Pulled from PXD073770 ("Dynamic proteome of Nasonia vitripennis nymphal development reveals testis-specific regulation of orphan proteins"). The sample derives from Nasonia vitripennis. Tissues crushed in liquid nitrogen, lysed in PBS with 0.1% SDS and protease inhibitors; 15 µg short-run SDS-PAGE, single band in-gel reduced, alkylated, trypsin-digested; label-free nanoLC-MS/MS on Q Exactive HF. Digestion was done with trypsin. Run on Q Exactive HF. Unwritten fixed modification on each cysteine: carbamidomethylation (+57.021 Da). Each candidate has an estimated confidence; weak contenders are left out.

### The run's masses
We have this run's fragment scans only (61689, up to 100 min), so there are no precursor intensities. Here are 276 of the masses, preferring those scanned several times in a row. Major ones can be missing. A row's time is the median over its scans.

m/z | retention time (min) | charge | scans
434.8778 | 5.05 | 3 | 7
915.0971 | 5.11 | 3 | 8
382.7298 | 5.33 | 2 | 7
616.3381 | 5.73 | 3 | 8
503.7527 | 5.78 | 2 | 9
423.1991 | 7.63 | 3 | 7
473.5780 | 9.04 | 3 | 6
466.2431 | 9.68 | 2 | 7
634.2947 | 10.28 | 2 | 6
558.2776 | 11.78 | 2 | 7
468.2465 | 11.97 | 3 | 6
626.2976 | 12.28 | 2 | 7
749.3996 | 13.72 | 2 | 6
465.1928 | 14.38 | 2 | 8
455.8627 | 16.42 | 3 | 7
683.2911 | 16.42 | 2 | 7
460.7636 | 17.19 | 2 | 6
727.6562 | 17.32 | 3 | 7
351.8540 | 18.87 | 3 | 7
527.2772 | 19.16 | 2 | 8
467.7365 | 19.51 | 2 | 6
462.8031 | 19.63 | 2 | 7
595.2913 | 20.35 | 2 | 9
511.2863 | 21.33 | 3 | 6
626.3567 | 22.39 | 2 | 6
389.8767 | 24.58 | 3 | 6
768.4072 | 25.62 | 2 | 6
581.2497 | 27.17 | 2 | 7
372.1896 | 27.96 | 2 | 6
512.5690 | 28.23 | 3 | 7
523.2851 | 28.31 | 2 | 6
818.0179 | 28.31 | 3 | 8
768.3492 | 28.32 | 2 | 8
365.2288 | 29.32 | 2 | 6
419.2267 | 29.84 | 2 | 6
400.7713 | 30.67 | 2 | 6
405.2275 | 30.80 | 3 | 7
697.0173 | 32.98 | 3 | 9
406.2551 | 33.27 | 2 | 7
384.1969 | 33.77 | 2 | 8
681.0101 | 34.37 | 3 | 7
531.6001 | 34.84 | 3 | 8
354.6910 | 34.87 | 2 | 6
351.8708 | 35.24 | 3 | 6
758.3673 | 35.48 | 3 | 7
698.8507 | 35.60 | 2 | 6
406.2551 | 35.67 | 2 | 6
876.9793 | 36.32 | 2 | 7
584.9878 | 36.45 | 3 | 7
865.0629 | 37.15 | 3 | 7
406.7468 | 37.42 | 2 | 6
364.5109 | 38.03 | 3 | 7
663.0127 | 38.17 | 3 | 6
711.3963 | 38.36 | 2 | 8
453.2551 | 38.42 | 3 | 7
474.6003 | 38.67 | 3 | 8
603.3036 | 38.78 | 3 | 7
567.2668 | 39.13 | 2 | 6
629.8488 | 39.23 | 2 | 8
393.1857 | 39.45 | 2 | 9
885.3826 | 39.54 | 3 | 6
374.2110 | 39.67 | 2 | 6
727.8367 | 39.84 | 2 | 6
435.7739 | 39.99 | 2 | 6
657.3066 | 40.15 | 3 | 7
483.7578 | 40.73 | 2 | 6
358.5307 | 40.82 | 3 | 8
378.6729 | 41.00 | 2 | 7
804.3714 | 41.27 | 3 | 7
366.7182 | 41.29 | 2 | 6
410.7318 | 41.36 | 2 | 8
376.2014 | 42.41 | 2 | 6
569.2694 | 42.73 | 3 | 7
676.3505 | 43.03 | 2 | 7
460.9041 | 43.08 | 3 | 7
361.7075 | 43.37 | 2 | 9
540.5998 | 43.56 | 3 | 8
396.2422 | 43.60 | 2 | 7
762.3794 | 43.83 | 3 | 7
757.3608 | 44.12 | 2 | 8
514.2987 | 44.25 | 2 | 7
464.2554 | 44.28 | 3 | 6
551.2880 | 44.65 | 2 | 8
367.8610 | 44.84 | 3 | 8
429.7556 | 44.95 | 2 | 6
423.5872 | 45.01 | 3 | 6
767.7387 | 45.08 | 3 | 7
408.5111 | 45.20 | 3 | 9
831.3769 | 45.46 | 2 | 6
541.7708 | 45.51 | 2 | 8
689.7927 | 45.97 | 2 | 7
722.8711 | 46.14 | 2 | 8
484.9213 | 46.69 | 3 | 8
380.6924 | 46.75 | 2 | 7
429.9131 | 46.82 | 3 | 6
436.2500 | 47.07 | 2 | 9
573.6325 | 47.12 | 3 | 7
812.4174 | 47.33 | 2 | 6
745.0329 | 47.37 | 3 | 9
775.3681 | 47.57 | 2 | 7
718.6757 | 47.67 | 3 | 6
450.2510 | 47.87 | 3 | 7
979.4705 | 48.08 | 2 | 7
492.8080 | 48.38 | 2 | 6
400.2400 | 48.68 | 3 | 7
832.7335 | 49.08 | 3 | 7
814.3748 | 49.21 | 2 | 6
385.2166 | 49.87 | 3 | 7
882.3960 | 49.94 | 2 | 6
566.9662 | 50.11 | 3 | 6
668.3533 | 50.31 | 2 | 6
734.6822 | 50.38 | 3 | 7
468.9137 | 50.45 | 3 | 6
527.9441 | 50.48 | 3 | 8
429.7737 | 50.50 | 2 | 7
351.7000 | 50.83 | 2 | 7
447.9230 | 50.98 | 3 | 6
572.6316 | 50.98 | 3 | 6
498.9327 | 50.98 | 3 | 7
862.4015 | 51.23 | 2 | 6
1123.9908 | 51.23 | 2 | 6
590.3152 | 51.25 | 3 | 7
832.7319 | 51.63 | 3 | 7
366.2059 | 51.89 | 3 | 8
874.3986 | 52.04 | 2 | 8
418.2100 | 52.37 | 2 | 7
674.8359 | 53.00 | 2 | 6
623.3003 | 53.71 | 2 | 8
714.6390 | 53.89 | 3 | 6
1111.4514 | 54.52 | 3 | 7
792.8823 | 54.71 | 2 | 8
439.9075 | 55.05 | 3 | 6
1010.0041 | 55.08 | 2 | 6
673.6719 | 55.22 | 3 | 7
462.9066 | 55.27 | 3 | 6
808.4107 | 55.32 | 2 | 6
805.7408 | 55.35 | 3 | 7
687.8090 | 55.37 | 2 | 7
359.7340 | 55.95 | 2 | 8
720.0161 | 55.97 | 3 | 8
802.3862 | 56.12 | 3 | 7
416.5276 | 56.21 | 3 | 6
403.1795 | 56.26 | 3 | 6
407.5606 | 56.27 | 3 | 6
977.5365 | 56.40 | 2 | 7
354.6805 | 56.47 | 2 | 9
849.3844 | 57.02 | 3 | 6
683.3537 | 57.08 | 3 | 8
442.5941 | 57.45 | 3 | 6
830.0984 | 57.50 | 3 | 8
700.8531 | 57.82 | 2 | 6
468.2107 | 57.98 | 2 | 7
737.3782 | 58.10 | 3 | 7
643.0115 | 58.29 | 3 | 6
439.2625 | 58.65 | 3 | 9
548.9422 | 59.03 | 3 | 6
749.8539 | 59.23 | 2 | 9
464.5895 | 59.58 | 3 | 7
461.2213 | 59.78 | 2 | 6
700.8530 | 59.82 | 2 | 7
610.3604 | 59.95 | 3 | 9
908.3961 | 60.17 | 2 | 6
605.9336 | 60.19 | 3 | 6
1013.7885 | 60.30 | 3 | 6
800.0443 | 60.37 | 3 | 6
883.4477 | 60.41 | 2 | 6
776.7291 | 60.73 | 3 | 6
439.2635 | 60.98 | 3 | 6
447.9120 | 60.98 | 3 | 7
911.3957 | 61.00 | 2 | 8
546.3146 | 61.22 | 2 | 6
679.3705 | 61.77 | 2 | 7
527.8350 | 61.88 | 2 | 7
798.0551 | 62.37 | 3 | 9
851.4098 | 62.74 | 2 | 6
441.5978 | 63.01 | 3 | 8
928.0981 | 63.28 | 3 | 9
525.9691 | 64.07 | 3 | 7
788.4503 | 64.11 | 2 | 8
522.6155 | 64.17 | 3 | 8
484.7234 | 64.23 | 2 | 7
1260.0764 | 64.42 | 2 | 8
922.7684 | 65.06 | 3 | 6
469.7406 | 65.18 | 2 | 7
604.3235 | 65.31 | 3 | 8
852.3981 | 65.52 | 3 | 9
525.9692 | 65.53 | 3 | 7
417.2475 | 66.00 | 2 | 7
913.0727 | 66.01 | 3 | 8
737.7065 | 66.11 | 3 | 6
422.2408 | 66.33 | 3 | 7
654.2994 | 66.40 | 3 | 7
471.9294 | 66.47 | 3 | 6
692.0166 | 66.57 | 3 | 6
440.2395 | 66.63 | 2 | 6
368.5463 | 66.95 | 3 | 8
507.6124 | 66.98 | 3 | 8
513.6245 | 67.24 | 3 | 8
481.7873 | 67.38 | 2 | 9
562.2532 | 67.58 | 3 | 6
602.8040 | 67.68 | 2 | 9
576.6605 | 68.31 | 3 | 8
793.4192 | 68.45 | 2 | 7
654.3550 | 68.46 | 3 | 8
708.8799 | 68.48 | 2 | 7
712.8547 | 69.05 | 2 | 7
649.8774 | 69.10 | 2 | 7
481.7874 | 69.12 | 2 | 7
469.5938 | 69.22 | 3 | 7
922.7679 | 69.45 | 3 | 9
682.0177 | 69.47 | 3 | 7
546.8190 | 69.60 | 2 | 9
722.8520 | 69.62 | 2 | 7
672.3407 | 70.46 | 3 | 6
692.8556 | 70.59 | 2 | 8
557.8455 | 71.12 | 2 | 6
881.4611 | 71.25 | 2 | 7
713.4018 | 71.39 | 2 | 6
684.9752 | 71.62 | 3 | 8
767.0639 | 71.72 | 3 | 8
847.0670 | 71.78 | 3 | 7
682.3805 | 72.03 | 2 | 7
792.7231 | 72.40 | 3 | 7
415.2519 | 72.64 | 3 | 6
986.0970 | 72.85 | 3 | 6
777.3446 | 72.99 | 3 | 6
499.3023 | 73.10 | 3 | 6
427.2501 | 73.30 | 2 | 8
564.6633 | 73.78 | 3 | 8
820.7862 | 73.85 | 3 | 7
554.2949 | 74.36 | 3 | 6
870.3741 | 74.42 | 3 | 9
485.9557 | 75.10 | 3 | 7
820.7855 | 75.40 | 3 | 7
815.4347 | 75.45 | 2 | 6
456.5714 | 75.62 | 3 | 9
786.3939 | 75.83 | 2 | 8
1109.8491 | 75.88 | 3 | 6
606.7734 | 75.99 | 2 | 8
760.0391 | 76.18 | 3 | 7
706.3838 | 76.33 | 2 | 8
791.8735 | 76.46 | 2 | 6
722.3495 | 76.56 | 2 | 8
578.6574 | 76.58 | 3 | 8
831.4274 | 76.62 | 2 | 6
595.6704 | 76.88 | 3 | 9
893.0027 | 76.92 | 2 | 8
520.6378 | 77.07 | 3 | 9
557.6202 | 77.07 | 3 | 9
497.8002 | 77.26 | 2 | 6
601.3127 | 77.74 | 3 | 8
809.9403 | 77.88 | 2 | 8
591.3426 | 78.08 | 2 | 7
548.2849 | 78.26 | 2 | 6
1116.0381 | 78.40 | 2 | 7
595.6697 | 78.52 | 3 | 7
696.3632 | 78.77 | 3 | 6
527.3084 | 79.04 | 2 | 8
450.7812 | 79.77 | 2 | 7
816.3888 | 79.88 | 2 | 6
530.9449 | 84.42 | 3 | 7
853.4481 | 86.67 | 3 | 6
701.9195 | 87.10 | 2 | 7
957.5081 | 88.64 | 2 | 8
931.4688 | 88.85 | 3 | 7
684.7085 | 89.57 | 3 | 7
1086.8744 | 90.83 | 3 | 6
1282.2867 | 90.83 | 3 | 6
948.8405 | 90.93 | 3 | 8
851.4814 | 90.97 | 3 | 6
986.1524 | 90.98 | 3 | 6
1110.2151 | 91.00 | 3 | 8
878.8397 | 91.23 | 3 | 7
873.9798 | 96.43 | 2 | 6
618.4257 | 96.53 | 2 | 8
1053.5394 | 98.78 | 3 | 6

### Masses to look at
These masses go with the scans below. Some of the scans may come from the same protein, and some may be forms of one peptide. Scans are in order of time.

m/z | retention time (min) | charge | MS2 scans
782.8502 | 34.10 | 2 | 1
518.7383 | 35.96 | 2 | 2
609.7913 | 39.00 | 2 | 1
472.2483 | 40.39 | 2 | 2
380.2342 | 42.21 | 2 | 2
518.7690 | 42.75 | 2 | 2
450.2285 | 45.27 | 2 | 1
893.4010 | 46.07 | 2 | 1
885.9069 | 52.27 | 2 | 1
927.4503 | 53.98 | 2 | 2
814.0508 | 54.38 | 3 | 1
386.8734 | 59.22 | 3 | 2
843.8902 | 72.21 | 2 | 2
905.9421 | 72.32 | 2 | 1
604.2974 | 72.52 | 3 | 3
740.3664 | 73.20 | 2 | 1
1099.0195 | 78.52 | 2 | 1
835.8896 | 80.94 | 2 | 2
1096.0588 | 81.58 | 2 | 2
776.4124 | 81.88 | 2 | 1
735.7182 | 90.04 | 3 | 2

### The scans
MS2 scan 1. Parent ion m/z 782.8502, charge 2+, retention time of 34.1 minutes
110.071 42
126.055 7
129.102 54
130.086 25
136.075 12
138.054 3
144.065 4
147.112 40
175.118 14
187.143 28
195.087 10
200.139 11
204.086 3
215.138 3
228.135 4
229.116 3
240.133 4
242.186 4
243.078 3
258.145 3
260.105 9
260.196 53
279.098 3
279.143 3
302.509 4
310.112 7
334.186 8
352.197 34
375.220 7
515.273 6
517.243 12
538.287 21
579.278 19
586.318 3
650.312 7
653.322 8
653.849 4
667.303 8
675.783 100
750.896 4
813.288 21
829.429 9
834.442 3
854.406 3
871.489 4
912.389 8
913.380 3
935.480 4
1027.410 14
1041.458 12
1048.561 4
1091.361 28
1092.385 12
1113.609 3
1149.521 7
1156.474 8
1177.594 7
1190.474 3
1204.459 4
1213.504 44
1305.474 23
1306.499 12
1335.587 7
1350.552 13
Annotated peaks: 110.071 imm. H, 129.102 y1-H2O, 130.086 y1-NH3, 136.075 imm. Y, 147.112 y1, 187.143 a2, 195.087 int(HG), 215.138 b2, 229.116 int(EV), 242.186 y2-H2O, 260.196 y2, 279.098 int(DY), 310.112 int(HGD), 334.186 b3-H2O, 352.197 b3, 375.220 y3, 538.287 y4, 675.783 y11++, 912.389 b8, 1027.410 b9, 1041.458 y8, 1156.474 y9, 1190.474 b10, 1213.504 y10, 1350.552 y11
Candidates:
- TIHGDCEVDYDIK, 0.99
Source protein: Vitellogenin domain-containing protein (A0A7M7G7H4)

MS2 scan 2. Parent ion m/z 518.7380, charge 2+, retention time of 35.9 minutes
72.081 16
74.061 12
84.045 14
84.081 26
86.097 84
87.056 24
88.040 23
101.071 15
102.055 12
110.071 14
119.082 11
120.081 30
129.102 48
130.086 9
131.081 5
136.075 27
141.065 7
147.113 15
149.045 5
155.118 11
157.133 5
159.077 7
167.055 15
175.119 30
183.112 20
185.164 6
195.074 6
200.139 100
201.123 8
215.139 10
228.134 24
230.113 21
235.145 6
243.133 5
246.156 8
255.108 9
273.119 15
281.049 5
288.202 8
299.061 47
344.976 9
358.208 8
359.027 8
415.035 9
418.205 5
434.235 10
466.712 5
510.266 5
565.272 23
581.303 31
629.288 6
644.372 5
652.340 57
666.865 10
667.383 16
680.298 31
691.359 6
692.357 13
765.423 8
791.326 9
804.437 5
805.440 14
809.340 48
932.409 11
Annotated peaks: 84.045 imm. E-H2O, 86.097 imm. L/I, 87.056 a1, 88.040 imm. D, 102.055 imm. E, 120.081 imm. F, 175.119 y1, 200.139 a2, 228.134 b2, 418.205 y3, 565.272 y4, 680.298 y5, 791.326 y6-H2O, 809.340 y6
Candidates:
- NLEDFNER, 0.99
Source protein: Vitellogenin domain-containing protein (A0A7M7G7H4)
Likely co-fragmented peptide: GTNIAFSATR [z=2] - 159.077 b2, 273.119 b3, 434.235 y4, 581.303 y5, 652.340 y6, 765.423 y7

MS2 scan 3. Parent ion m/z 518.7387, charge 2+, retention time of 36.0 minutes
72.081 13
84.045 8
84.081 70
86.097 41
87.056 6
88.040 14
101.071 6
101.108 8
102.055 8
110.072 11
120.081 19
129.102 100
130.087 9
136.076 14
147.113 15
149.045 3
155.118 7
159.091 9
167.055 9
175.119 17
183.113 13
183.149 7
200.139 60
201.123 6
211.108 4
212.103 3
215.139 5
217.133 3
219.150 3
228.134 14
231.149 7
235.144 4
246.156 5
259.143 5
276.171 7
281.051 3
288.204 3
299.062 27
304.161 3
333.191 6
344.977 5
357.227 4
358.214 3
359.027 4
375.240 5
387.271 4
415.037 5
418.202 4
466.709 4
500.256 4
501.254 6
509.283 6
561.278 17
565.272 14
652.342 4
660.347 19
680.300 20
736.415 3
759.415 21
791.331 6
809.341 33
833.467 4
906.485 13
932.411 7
The same precursor as scan 2 and at about the same time. Shared peaks include that scan's b2, y1, y3, y4, y5 and y6.
Annotated peaks: 84.045 imm. E-H2O, 86.097 imm. L/I, 87.056 a1, 88.040 imm. D, 102.055 imm. E, 120.081 imm. F, 175.119 y1, 200.139 a2, 211.108 b2-NH3, 228.134 b2, 304.161 y2, 418.202 y3, 565.272 y4, 680.300 y5, 791.331 y6-H2O, 809.341 y6
Candidates:
- NLEDFNER, 0.99
Source protein: Vitellogenin domain-containing protein (A0A7M7G7H4)
Likely co-fragmented peptide: KFVVGGNWK [z=2] - 147.113 y1, 276.171 b2, 333.191 y2, 375.240 b3, 561.278 y5, 660.347 y6, 759.415 y7, 906.485 y8

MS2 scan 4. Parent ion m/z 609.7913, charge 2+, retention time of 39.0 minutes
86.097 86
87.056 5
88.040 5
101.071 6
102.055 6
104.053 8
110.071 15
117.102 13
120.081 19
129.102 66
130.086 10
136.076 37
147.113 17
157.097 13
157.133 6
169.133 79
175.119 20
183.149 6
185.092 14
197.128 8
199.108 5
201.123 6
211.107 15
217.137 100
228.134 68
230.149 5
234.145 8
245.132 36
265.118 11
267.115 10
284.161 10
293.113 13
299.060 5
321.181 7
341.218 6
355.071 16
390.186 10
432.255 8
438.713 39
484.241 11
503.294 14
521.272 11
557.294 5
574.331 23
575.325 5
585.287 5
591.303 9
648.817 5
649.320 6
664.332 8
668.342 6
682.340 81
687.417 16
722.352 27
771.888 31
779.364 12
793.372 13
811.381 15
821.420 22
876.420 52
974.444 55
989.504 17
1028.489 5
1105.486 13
Annotated peaks: 86.097 imm. L/I, 102.055 imm. E, 104.053 imm. M, 129.102 y1-H2O, 130.086 y1-NH3, 136.076 imm. Y, 147.113 y1, 199.108 int(PT), 217.137 a2, 234.145 y2, 245.132 b2, 265.118 int(TY), 293.113 int(YE), 390.186 b3-H2O, 484.241 y4, 585.287 y5, 664.332 y6-H2O, 682.340 y6, 793.372 y7-H2O, 811.381 y7, 974.444 y8, 1105.486 y9
Candidates:
- IMYEPTYSSK, 0.99
Source protein: Vitellogenin domain-containing protein (A0A7M7G7H4)
Likely co-fragmented peptide: QVLPGMMERR [z=2] - 175.119 y1, 228.134 b2, 341.218 b3, 591.303 y4, 779.364 y6, 876.420 y7, 989.504 y8

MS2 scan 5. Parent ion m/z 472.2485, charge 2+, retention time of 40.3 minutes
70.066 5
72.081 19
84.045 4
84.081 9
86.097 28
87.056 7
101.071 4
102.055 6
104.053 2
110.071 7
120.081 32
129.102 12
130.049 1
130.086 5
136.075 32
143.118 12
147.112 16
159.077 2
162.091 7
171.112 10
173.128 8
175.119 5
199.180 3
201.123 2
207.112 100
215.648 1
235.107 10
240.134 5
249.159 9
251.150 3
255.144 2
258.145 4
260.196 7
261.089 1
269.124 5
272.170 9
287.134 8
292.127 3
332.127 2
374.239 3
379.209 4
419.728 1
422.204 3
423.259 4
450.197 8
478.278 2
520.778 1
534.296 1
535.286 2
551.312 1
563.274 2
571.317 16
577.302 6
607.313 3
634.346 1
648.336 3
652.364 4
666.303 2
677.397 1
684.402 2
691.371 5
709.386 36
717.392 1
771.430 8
Annotated peaks: 84.045 imm. Q-NH3, 84.081 imm. K-NH3, 86.097 imm. L/I, 101.071 imm. Q, 120.081 imm. F, 129.102 y1-H2O, 130.086 y1-NH3, 136.075 imm. Y, 147.112 y1, 159.077 int(GT), 207.112 a2, 235.107 b2, 260.196 y2, 269.124 int(GTQ-H2O), 287.134 int(GTQ), 292.127 b3, 419.728 y7-H2O++, 423.259 y3, 450.197 int(GTQY), 534.296 y4-NH3, 551.312 y4, 652.364 y5, 691.371 y6-H2O, 709.386 y6
Candidates:
- SFGTQYIK, 0.99
Source protein: Vitellogenin domain-containing protein (A0A7M7G7H4)
Likely co-fragmented peptide: LHQVEYAMEAVK [z=3] - 251.150 b2, 379.209 b3, 478.278 b4, 577.302 y5, 607.313 b5, 648.336 y6

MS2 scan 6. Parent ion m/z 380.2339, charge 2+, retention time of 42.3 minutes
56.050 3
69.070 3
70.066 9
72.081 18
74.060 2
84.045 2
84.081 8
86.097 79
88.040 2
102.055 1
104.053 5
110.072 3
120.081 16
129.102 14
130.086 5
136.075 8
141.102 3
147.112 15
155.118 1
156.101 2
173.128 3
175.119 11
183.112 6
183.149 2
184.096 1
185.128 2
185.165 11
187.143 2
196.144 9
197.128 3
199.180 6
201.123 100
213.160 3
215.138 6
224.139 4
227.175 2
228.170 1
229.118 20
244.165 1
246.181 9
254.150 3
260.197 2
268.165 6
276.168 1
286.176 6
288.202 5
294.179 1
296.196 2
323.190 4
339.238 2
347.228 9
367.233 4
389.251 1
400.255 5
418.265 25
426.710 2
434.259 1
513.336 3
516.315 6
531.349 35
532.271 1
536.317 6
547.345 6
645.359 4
Annotated peaks: 72.081 imm. V, 74.060 imm. T, 84.081 imm. K-NH3, 86.097 imm. L/I, 88.040 a1, 129.102 y1-H2O, 130.086 y1-NH3, 147.112 y1, 185.128 int(IA), 199.180 int(LI-CO), 201.123 a2, 227.175 int(LI), 228.170 y2-H2O, 229.118 b2, 246.181 y2, 268.165 int(IAT-H2O), 286.176 int(IAT), 347.228 y3, 400.255 y4-H2O, 418.265 y4, 513.336 y5-H2O, 531.349 y5
Candidates:
- DLIATVK, 0.99
Source protein: Vitellogenin domain-containing protein (A0A7M7G7H4)

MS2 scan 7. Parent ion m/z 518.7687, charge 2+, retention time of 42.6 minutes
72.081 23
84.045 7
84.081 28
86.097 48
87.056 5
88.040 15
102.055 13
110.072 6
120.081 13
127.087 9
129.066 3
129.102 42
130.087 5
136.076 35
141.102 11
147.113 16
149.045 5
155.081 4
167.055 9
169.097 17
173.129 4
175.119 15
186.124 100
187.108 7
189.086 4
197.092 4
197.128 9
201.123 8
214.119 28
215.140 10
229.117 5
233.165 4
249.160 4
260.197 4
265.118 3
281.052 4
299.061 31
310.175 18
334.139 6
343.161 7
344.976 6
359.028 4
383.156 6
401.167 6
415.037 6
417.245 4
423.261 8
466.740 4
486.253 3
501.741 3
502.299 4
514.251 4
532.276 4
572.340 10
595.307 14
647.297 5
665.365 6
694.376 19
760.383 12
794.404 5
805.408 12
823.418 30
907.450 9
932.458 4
Annotated peaks: 72.081 imm. V, 84.045 imm. E-H2O, 84.081 imm. K-NH3, 86.097 imm. L/I, 87.056 a1, 88.040 imm. D, 102.055 imm. E, 129.102 y1-H2O, 130.087 y1-NH3, 136.076 imm. Y, 147.113 y1, 186.124 a2, 197.092 b2-NH3, 201.123 int(VE-CO), 214.119 b2, 229.117 int(VE), 310.175 y2, 343.161 b3, 401.167 int(EVGD), 423.261 y3, 595.307 y5, 694.376 y6, 805.408 y7-H2O, 823.418 y7
Candidates:
- NVEVGDIYK, 0.99
Source protein: Vitellogenin domain-containing protein (A0A7M7G7H4)

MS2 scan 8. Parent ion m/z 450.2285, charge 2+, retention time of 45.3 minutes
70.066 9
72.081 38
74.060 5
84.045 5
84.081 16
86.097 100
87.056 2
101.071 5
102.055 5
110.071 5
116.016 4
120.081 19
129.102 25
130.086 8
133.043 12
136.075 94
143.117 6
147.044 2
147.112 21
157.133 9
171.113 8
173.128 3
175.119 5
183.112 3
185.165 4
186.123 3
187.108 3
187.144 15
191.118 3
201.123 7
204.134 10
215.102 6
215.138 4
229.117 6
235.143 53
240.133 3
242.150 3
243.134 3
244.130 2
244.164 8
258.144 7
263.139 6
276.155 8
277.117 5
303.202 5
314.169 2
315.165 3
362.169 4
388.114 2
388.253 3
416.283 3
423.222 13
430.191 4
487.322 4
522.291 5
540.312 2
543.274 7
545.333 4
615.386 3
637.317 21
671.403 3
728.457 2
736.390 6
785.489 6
Annotated peaks: 72.081 imm. V, 84.045 imm. E-H2O, 84.081 imm. K-NH3, 102.055 imm. E, 120.081 imm. F, 129.102 y1-H2O, 130.086 y1-NH3, 136.075 imm. Y, 147.112 y1, 187.108 int(VD-CO), 215.102 int(VD), 235.143 a2, 258.144 y2-H2O, 263.139 b2, 276.155 y2, 277.117 int(FE), 314.169 int(VDV), 362.169 int(DVF), 423.222 y3, 522.291 y4, 637.317 y5, 736.390 y6
Candidates:
- YVDVFEK, 0.99
Source protein: Vitellogenin domain-containing protein (A0A7M7G7H4)
Likely co-fragmented peptide: IGLQVAAVK [z=2] - 171.113 b2, 388.253 y4, 487.322 y5, 615.386 y6, 785.489 y8

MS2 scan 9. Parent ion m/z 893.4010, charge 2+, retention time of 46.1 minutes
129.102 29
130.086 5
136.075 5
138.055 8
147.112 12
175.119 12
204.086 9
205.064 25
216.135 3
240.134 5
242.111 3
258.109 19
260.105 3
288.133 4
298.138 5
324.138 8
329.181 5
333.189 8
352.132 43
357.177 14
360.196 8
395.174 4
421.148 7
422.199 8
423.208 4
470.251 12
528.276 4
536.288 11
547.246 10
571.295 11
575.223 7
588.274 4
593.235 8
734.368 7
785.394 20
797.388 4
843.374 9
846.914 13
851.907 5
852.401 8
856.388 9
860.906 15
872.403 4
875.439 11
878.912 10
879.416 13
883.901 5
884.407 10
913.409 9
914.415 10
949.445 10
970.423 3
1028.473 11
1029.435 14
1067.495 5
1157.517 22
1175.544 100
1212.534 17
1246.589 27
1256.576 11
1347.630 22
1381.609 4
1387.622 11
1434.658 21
Annotated peaks: 129.102 y1-H2O, 130.086 y1-NH3, 136.075 imm. Y, 147.112 y1, 205.064 b2, 288.133 b3-CH4SO, 298.138 int(APE), 324.138 a3, 333.189 y2, 352.132 b3, 357.177 int(STAP), 421.148 b4-H2O, 470.251 y3, 547.246 b6-CH4SO, 571.295 y4, 588.274 y9++, 593.235 b6-H2O, 734.368 y5, 949.445 y7, 1157.517 y9-H2O, 1175.544 y9, 1246.589 y10, 1347.630 y11, 1434.658 y12
Candidates:
- M[Oxidation]GFSTAPESQYTHWK, 0.99
Source protein: type I protein arginine methyltransferase (A0A7M7M1N1)
Likely co-fragmented peptide: LSAGAMVENEPNVDGQR [z=2] - 175.119 y1, 329.181 b4, 360.196 y3, 1028.473 y9, 1256.576 y11, 1387.622 y12

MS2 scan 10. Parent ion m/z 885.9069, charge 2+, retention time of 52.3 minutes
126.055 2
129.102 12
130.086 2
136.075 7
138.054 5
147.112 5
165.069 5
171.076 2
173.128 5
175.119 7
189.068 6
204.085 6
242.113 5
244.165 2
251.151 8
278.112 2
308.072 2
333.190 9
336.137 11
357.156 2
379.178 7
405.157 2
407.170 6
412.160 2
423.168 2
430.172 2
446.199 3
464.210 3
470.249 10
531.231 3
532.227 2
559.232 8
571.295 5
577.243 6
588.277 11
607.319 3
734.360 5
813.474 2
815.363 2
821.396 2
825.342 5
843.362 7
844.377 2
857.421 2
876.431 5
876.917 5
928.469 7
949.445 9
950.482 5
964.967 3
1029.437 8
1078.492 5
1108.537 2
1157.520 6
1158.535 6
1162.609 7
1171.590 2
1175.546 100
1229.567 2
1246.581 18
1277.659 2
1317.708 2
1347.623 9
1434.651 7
Annotated peaks: 129.102 y1-H2O, 130.086 y1-NH3, 136.075 imm. Y, 147.112 y1, 189.068 b2, 333.190 y2, 336.137 b3, 405.157 b4-H2O, 423.168 b4, 470.249 y3, 531.231 y8-NH3++, 571.295 y4, 577.243 b6-H2O, 588.277 y9++, 734.360 y5, 949.445 y7, 1078.492 y8, 1175.546 y9, 1246.581 y10, 1347.623 y11, 1434.651 y12
Candidates:
- MGFSTAPESQYTHWK picked at isotope +1, 0.99
Source protein: type I protein arginine methyltransferase (A0A7M7M1N1)

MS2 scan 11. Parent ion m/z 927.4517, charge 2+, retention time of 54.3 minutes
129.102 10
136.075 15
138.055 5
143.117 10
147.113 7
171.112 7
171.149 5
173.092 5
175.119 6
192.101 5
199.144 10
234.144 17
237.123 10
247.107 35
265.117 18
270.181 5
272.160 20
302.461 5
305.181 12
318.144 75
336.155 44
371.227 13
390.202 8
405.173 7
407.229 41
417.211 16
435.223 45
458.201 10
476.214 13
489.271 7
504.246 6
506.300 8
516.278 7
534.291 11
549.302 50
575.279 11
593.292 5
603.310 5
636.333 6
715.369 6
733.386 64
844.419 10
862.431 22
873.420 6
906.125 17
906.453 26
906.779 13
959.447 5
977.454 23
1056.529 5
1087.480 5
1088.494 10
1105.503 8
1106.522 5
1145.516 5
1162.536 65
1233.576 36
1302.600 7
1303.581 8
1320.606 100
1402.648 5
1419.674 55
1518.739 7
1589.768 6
Annotated peaks: 129.102 y1-H2O, 136.075 imm. Y, 143.117 int(AV-CO), 147.113 y1, 171.112 int(AV), 171.149 int(VV-CO), 173.092 int(TA), 199.144 int(VV), 234.144 y2, 237.123 a2, 247.107 b2-H2O, 265.117 b2, 270.181 int(AVV), 272.160 int(TAV), 305.181 y3, 318.144 b3-H2O, 336.155 b3, 371.227 int(TAVV), 407.229 a4, 417.211 b4-H2O, 435.223 b4, 506.300 a5, 516.278 b5-H2O, 534.291 b5, 549.302 y5, 603.310 b6-H2O, 636.333 y6, 715.369 y7-H2O, 733.386 y7, 844.419 y8-H2O, 862.431 y8, 959.447 y9-H2O, 977.454 y9, 1088.494 y10-NH3, 1145.516 y11-NH3, 1162.536 y11, 1233.576 y12, 1302.600 y13-H2O, 1303.581 y13-NH3, 1320.606 y13, 1402.648 b14, 1419.674 y14, 1518.739 y15, 1589.768 y16
Candidates:
- YTAVVSAGQDEPSPFASK, 0.99
Source protein: Vitellogenin domain-containing protein (A0A7M7G7H4)

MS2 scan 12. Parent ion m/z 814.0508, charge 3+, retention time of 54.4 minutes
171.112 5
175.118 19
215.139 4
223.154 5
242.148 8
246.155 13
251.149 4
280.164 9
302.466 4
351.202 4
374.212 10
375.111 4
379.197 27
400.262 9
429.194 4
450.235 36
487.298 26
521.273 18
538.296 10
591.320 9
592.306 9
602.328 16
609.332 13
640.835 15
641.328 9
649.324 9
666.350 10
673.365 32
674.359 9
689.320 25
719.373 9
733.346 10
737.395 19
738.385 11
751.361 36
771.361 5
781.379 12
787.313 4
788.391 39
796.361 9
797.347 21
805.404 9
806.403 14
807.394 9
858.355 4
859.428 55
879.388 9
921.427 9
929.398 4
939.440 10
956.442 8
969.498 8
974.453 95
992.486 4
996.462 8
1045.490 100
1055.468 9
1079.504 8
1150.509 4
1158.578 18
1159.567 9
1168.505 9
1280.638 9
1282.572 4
Annotated peaks: 171.112 int(VA), 175.118 y1, 242.148 int(LQ), 246.155 y2, 374.212 y3, 379.197 b4-NH3, 450.235 b5-NH3, 487.298 y4, 521.273 b6-NH3, 538.296 b6, 591.320 b7-H2O, 592.306 b7-NH3, 602.328 y5, 609.332 b7, 649.324 b8-NH3, 666.350 b8, 673.365 y6, 719.373 b9-H2O, 737.395 b9, 751.361 y15++, 771.361 y7-NH3, 788.391 y7, 806.403 b10-H2O, 807.394 b10-NH3, 859.428 y8, 879.388 y18-NH3++, 921.427 b11-H2O, 939.440 b11, 956.442 y9-H2O, 974.453 y9, 996.462 b12, 1045.490 y10, 1150.509 b14-H2O, 1158.578 y11, 1168.505 b14, 1282.572 b15
Candidates:
- QPVAAAAGASDGDGNLADADADLQAR, 0.99
Source protein: Charged multivesicular body protein 2a (A0A7M7QVC9)

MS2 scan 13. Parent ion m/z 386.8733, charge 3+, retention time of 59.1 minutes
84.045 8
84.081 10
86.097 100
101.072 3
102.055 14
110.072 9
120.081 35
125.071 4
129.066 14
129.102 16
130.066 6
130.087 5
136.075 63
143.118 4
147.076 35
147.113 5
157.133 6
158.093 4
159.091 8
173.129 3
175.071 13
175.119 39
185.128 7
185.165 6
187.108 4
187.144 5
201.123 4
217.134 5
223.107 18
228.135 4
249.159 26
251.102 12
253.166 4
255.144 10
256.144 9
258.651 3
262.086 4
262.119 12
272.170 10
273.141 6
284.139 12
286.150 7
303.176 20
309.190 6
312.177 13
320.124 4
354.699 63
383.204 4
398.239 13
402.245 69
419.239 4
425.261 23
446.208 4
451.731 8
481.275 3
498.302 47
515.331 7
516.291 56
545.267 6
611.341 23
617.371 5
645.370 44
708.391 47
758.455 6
Annotated peaks: 86.097 imm. L/I, 110.072 imm. H, 136.075 imm. Y, 147.076 a2, 158.093 y1-NH3, 159.091 imm. W, 175.071 b2, 175.119 y1, 223.107 int(SY-CO), 251.102 int(SY), 256.144 int(PW-CO), 284.139 int(PW), 312.177 y2, 320.124 b3-H2O, 354.699 y5++, 425.261 y3, 611.341 y4, 708.391 y5
Candidates:
- SSYLPWLHR, 0.99
Source protein: Vitellogenin domain-containing protein (A0A7M7G7H4)
Likely co-fragmented peptide: IRIDFIVQR [z=3] - 303.176 y2, 402.245 y3, 498.302 b4, 515.331 y4, 645.370 b5, 758.455 b6

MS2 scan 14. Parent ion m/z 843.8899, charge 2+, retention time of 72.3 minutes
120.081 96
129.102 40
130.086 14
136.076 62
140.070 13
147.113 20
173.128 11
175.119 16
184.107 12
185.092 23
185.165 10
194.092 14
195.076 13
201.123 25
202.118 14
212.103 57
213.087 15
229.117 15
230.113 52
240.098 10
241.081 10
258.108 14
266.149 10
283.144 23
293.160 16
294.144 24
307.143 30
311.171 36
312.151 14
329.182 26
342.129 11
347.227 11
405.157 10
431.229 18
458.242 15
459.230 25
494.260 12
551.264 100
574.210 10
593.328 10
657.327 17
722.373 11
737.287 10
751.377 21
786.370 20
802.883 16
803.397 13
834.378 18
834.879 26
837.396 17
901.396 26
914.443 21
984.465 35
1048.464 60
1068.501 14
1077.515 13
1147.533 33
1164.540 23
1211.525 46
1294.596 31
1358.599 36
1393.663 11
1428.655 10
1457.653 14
Annotated peaks: 120.081 imm. F, 129.102 y1-H2O, 130.086 y1-NH3, 136.076 imm. Y, 147.113 y1, 173.128 int(TV-CO), 201.123 int(TV), 202.118 a2, 212.103 b2-H2O, 213.087 b2-NH3, 230.113 b2, 311.171 b3-H2O, 312.151 b3-NH3, 329.182 b3, 347.227 y3, 458.242 b4-H2O, 459.230 b4-NH3, 494.260 y4, 593.328 y5-CH4SO, 657.327 y5, 722.373 y6-CH4SO, 786.370 b6, 834.879 precursor-H2O++, 837.396 y7-CH4SO, 901.396 b7, 984.465 y8-CH4SO, 1048.464 y8, 1147.533 y9-CH4SO, 1211.525 y9, 1294.596 y10-CH4SO, 1358.599 y10, 1393.663 y11-CH4SO, 1457.653 y11
Candidates:
- QTVFYFDEYM[Oxidation]TVK, 0.99
Source protein: type I protein arginine methyltransferase (A0A7M7M1N1)

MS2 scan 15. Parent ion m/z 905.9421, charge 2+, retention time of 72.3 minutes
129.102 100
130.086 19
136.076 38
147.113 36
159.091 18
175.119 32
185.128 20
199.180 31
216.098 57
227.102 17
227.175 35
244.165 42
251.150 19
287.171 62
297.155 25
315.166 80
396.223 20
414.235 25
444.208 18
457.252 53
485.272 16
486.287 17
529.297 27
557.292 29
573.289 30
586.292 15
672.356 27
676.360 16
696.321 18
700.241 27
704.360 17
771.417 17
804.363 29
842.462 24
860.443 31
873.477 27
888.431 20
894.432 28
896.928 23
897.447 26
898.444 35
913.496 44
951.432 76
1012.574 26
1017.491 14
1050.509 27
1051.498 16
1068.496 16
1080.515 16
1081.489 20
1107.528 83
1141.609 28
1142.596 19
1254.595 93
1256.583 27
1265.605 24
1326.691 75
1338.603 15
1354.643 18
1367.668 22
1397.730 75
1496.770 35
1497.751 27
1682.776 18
Annotated peaks: 175.119 y1, 287.171 a3, 297.155 b3-H2O, 315.166 b3, 444.208 b4, 457.252 y4, 529.297 a5, 557.292 b5, 586.292 y5, 676.360 a6, 704.360 b6, 804.363 y7, 860.443 b8, 896.928 precursor-H2O++, 951.432 y8, 1050.509 y9, 1107.528 y10, 1254.595 y11, 1354.643 b12, 1367.668 y12, 1682.776 y15
Candidates:
- KGEEIFGVFSMEPNAR, 0.99
Source protein: type I protein arginine methyltransferase (A0A7M7M1N1)

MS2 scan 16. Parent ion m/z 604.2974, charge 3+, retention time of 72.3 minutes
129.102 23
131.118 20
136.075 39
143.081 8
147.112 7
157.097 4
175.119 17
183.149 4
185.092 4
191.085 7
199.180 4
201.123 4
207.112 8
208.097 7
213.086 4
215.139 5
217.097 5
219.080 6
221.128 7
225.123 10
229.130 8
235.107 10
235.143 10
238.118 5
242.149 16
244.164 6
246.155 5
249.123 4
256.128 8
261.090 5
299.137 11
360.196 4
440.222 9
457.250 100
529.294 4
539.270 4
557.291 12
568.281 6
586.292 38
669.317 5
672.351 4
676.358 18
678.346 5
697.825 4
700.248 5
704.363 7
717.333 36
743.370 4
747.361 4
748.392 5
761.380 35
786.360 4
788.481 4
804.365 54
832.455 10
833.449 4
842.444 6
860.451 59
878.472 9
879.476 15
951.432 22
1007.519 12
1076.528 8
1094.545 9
The same neutral mass as scan 15, in a different charge state and at about the same time. Recurring here: scan 15's b5, b6, b8, y1, y4, y5, y7 and y8.
Annotated peaks: 129.102 int(GV-CO), 157.097 int(GV), 175.119 y1, 191.085 int(SM-CO), 207.112 int(FS-CO), 217.097 int(FS-H2O), 219.080 int(SM), 229.130 y4++, 235.107 int(FS), 246.155 y2, 261.090 int(ME), 360.196 y3, 440.222 y4-NH3, 457.250 y4, 529.294 a5, 539.270 b10-NH3++, 557.291 b5, 568.281 y5-H2O, 586.292 y5, 704.363 b6, 717.333 y6, 743.370 b7-H2O, 761.380 b7, 786.360 y7-H2O, 804.365 y7, 832.455 a8, 842.444 b8-H2O, 860.451 b8, 951.432 y8, 1007.519 b9, 1076.528 b10-H2O, 1094.545 b10
Candidates:
- KGEEIFGVFSMEPNAR, 0.99
Source protein: type I protein arginine methyltransferase (A0A7M7M1N1)

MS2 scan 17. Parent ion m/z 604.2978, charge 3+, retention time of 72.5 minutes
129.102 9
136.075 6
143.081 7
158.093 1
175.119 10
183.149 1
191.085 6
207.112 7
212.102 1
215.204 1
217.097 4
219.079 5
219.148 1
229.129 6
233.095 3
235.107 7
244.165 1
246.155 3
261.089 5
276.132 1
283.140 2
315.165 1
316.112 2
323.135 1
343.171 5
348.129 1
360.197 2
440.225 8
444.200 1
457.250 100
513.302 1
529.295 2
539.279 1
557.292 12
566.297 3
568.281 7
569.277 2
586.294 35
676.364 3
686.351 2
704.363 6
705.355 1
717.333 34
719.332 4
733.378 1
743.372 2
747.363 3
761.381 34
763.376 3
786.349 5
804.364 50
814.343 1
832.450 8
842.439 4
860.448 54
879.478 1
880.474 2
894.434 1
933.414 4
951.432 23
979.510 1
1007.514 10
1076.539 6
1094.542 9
The same precursor as scan 16 and at about the same time. Recurring here: scan 16's y2, y3, y4, y4++, y5, y6, y7 and y8.
Annotated peaks: 158.093 y1-NH3, 175.119 y1, 191.085 int(SM-CO), 207.112 int(FS-CO), 212.102 int(PN), 217.097 int(FS-H2O), 219.079 int(SM), 229.129 y4++, 233.095 int(ME-CO), 235.107 int(FS), 246.155 y2, 261.089 int(ME), 283.140 int(PNA), 315.165 b3, 316.112 int(GEE), 343.171 y3-NH3, 360.197 y3, 440.225 y4-NH3, 457.250 y4, 529.295 a5, 539.279 b5-H2O, 557.292 b5, 568.281 y5-H2O, 586.294 y5, 676.364 a6, 686.351 b6-H2O, 704.363 b6, 717.333 y6, 743.372 b7-H2O, 761.381 b7, 786.349 y7-H2O, 804.364 y7, 832.450 a8, 842.439 b8-H2O, 860.448 b8, 933.414 y8-H2O, 951.432 y8, 1007.514 b9, 1076.539 b10-H2O, 1094.542 b10
Candidates:
- KGEEIFGVFSMEPNAR, 0.99
Source protein: type I protein arginine methyltransferase (A0A7M7M1N1)

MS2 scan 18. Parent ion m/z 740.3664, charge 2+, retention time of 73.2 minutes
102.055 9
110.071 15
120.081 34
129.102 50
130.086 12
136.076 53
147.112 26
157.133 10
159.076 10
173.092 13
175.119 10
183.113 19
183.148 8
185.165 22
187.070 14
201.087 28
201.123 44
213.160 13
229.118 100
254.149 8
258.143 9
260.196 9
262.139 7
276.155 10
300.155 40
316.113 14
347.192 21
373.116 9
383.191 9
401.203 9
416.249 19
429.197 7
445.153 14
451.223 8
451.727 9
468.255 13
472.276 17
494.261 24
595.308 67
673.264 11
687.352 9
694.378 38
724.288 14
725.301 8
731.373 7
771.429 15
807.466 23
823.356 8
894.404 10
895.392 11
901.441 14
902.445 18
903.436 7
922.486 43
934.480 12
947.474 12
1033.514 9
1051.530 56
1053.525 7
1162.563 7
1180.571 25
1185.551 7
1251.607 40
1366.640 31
Annotated peaks: 102.055 imm. E, 120.081 imm. F, 129.102 y1-H2O, 130.086 y1-NH3, 147.112 y1, 159.076 int(DA-CO), 173.092 int(AE-CO), 185.165 int(LV-CO), 187.070 int(DA), 201.087 int(AE), 201.123 a2, 213.160 int(LV), 229.118 b2, 258.143 y2-H2O, 276.155 y2, 300.155 b3, 316.113 int(DAE), 347.192 y3, 401.203 a4, 429.197 b4, 445.153 int(DAEE), 494.261 y4, 595.308 y5, 673.264 b6, 694.378 y6, 807.466 y7, 922.486 y8, 1033.514 y9-H2O, 1051.530 y9, 1162.563 y10-H2O, 1180.571 y10, 1251.607 y11, 1366.640 y12
Candidates:
- IDAEEDLVTFAEK, 0.99
Source protein: Vitellogenin domain-containing protein (A0A7M7G7H4)

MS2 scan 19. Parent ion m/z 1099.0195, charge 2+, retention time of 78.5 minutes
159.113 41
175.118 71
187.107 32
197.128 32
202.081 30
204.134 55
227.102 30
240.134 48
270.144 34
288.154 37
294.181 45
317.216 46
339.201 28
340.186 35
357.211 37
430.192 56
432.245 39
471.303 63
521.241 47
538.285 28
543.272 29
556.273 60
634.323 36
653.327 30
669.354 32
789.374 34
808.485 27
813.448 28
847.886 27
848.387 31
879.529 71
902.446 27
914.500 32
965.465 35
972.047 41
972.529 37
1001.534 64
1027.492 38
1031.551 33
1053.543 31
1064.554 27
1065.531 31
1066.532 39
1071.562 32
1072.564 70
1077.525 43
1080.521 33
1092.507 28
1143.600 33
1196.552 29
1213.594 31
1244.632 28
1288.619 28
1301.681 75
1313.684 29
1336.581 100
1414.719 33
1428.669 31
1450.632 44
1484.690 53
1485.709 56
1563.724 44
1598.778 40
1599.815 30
Annotated peaks: 294.181 b3-CH4SO, 521.241 b4, 634.323 b5, 1072.564 b9, 1336.581 y11, 1450.632 y12, 1563.724 y13
Candidates:
- LPM[Oxidation]YILNPNEEFAQDMQK, 0.90
Source protein: Vitellogenin domain-containing protein (A0A7M7G7H4)

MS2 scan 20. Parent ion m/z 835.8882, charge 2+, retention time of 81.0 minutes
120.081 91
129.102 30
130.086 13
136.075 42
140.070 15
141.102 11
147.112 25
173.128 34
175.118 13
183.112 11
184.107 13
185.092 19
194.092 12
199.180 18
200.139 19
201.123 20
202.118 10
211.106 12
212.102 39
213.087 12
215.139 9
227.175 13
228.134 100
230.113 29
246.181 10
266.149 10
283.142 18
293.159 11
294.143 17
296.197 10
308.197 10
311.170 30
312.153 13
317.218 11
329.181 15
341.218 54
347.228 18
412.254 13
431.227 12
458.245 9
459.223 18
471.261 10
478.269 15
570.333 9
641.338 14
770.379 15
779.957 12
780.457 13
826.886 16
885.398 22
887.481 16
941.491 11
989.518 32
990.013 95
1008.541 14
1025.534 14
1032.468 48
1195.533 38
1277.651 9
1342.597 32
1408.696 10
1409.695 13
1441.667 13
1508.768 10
Against scan 14, this peptide measures about 16.00 Da lighter. Shared peaks include that scan's b2, b3, y1 and y3. Shifted by that mass: scan 14's y4 to 478.269, y8 to 1032.468, y9 to 1195.533, y10 to 1342.597, y11 to 1441.667.
Annotated peaks: 120.081 imm. F, 129.102 y1-H2O, 130.086 y1-NH3, 136.075 imm. Y, 147.112 y1, 173.128 int(TV-CO), 183.112 int(TV-H2O), 201.123 int(TV), 202.118 a2, 212.102 b2-H2O, 213.087 b2-NH3, 230.113 b2, 246.181 y2, 311.170 b3-H2O, 312.153 b3-NH3, 329.181 b3, 347.228 y3, 459.223 b4-NH3, 478.269 y4, 770.379 y6, 826.886 precursor-H2O++, 885.398 y7, 1032.468 y8, 1195.533 y9, 1342.597 y10, 1441.667 y11
Candidates:
- QTVFYFDEYMTVK, 0.90
Source protein: type I protein arginine methyltransferase (A0A7M7M1N1)

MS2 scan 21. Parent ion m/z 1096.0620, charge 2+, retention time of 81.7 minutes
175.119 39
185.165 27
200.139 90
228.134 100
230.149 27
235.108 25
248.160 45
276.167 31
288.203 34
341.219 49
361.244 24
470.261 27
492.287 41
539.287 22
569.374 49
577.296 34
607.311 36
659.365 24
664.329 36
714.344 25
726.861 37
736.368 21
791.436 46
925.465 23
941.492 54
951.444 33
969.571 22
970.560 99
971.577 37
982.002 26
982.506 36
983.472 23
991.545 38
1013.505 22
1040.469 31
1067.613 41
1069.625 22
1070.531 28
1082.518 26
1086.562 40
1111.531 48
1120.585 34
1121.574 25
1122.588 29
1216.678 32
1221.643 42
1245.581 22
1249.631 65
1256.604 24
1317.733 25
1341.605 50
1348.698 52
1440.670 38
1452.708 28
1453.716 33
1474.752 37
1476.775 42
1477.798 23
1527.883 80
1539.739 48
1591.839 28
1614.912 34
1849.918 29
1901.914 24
Annotated peaks: 200.139 a2, 228.134 b2, 230.149 y2-H2O, 248.160 y2, 341.219 b3, 361.244 y3, 470.261 b4, 492.287 y4, 607.311 y5, 714.344 b6, 726.861 b13-H2O++, 791.436 y7, 925.465 y16++, 941.492 b8, 982.002 y17++, 982.506 y17++ 13C, 991.545 y9, 1013.505 b18-H2O++, 1070.531 b9, 1086.562 precursor-H2O++, 1120.585 y10, 1249.631 y11, 1348.698 y12, 1452.708 b13-H2O, 1453.716 b13-NH3, 1476.775 y13, 1591.839 y14, 1849.918 y16
Candidates:
- NIIEEDKVEESIALDMLTK picked at isotope +1, 0.99
Source protein: Vitellogenin domain-containing protein (A0A7M7G7H4)

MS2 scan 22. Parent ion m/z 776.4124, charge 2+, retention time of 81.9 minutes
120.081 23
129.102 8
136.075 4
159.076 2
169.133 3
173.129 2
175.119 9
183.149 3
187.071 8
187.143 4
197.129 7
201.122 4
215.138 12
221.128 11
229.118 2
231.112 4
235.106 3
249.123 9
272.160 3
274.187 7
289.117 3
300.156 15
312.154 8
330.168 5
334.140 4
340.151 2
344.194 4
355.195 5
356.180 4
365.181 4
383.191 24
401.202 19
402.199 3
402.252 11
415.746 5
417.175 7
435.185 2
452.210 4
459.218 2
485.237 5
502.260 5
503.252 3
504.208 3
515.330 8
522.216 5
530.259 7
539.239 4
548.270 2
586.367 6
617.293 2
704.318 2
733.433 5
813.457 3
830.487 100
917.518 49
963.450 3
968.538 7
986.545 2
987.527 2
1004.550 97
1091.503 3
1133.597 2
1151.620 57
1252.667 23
Annotated peaks: 120.081 imm. F, 159.076 a2, 175.119 y1, 187.071 b2, 187.143 int(LT-CO), 197.129 int(LT-H2O), 201.122 int(DL-CO), 215.138 int(LT), 221.128 int(TF-CO), 229.118 int(DL), 231.112 int(TF-H2O), 235.106 int(FS), 249.123 int(TF), 272.160 a3, 274.187 y2, 300.156 b3, 312.154 int(DLT-H2O), 330.168 int(DLT), 383.191 b4-H2O, 401.202 b4, 415.746 y7++, 515.330 y4, 530.259 b5-H2O, 548.270 b5, 586.367 y5, 617.293 b6-H2O, 704.318 b7-H2O, 733.433 y6, 813.457 y7-NH3, 830.487 y7, 917.518 y8, 986.545 y9-H2O, 987.527 y9-NH3, 1004.550 y9, 1151.620 y10, 1252.667 y11
Candidates:
- ADLTFSSPFALQVR, 0.99
Source protein: type I protein arginine methyltransferase (A0A7M7M1N1)

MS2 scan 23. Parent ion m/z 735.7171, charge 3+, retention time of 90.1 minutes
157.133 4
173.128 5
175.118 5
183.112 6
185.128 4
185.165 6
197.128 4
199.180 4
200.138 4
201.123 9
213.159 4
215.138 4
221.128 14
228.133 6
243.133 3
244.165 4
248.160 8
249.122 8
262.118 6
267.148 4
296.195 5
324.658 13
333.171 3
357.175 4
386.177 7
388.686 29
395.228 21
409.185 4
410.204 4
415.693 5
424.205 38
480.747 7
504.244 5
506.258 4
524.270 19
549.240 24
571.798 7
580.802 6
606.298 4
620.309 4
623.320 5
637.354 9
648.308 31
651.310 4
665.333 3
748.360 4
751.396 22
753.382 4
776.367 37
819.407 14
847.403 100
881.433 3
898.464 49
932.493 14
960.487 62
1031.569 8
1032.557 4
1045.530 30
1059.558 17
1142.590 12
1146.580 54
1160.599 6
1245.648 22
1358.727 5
Annotated peaks: 157.133 int(AL-CO), 173.128 int(VT-CO), 183.112 int(VT-H2O), 185.128 int(AL), 185.165 int(LV-CO), 200.138 int(VQ-CO), 201.123 int(VT), 213.159 int(LV), 215.138 int(IE-CO), 221.128 int(TF-CO), 228.133 int(VQ), 243.133 int(IE), 248.160 y2, 249.122 int(TF), 262.118 int(FN), 324.658 b5++, 357.175 int(NIE), 386.177 b3, 388.686 b6++, 395.228 y3, 409.185 int(FFN), 415.693 b7-NH3++, 424.205 b7++, 480.747 b8++, 504.244 int(FNIE), 506.258 y4-H2O, 524.270 y4, 549.240 b4, 571.798 b10-H2O++, 580.802 b10++, 620.309 a5, 637.354 y5, 648.308 b5, 751.396 y6, 776.367 b6, 819.407 a7, 847.403 b7, 881.433 y7-NH3, 898.464 y7, 932.493 a8, 960.487 b8, 1045.530 y8, 1059.558 b9, 1142.590 b10-H2O, 1146.580 y9, 1160.599 b10, 1245.648 y10, 1358.727 y11
Candidates:
- RNDYVQALVTFFNIEFTK, 0.99
Source protein: type I protein arginine methyltransferase (A0A7M7M1N1)

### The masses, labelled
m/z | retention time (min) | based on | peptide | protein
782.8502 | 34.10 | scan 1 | TIHGDCEVDYDIK | Vitellogenin domain-containing protein (A0A7M7G7H4)
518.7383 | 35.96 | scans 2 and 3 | NLEDFNER | Vitellogenin domain-containing protein (A0A7M7G7H4)
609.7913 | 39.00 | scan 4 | IMYEPTYSSK | Vitellogenin domain-containing protein (A0A7M7G7H4)
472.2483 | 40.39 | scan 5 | SFGTQYIK | Vitellogenin domain-containing protein (A0A7M7G7H4)
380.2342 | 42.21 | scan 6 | DLIATVK | Vitellogenin domain-containing protein (A0A7M7G7H4)
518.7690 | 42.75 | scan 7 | NVEVGDIYK | Vitellogenin domain-containing protein (A0A7M7G7H4)
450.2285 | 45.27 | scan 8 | YVDVFEK | Vitellogenin domain-containing protein (A0A7M7G7H4)
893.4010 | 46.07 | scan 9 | M[Oxidation]GFSTAPESQYTHWK | type I protein arginine methyltransferase (A0A7M7M1N1)
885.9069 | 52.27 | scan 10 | MGFSTAPESQYTHWK picked at isotope +1 | type I protein arginine methyltransferase (A0A7M7M1N1)
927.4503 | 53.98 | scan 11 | YTAVVSAGQDEPSPFASK | Vitellogenin domain-containing protein (A0A7M7G7H4)
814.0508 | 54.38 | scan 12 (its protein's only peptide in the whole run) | QPVAAAAGASDGDGNLADADADLQAR | Charged multivesicular body protein 2a (A0A7M7QVC9) (rests on one peptide)
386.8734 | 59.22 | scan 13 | SSYLPWLHR | Vitellogenin domain-containing protein (A0A7M7G7H4)
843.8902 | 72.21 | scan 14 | QTVFYFDEYM[Oxidation]TVK | type I protein arginine methyltransferase (A0A7M7M1N1)
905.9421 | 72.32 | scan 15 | KGEEIFGVFSMEPNAR | type I protein arginine methyltransferase (A0A7M7M1N1)
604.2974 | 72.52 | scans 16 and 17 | KGEEIFGVFSMEPNAR | type I protein arginine methyltransferase (A0A7M7M1N1)
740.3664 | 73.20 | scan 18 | IDAEEDLVTFAEK | Vitellogenin domain-containing protein (A0A7M7G7H4)
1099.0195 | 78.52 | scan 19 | LPM[Oxidation]YILNPNEEFAQDMQK | Vitellogenin domain-containing protein (A0A7M7G7H4)
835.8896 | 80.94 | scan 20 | QTVFYFDEYMTVK | type I protein arginine methyltransferase (A0A7M7M1N1)
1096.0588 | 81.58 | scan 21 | NIIEEDKVEESIALDMLTK picked at isotope +1 | Vitellogenin domain-containing protein (A0A7M7G7H4)
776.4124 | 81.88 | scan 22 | ADLTFSSPFALQVR | type I protein arginine methyltransferase (A0A7M7M1N1)
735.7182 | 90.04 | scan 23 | RNDYVQALVTFFNIEFTK | type I protein arginine methyltransferase (A0A7M7M1N1)

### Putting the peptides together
- Scans 1, 2, 3, 4, 5, 6, 7, 8, 11, 13, 18, 19 and 21: 12 peptides of Vitellogenin domain-containing protein (A0A7M7G7H4). These scans cover residues 51-68, 182-194, 233-245, 267-283, 343-349, 372-378, 430-466, 511-528 and 537-545 of its 1525 residues.
- Scans 9, 10, 14, 15, 16, 17, 20, 22 and 23: 5 peptides of type I protein arginine methyltransferase (A0A7M7M1N1). These scans cover residues 276-307 and 312-355 of its 384 residues.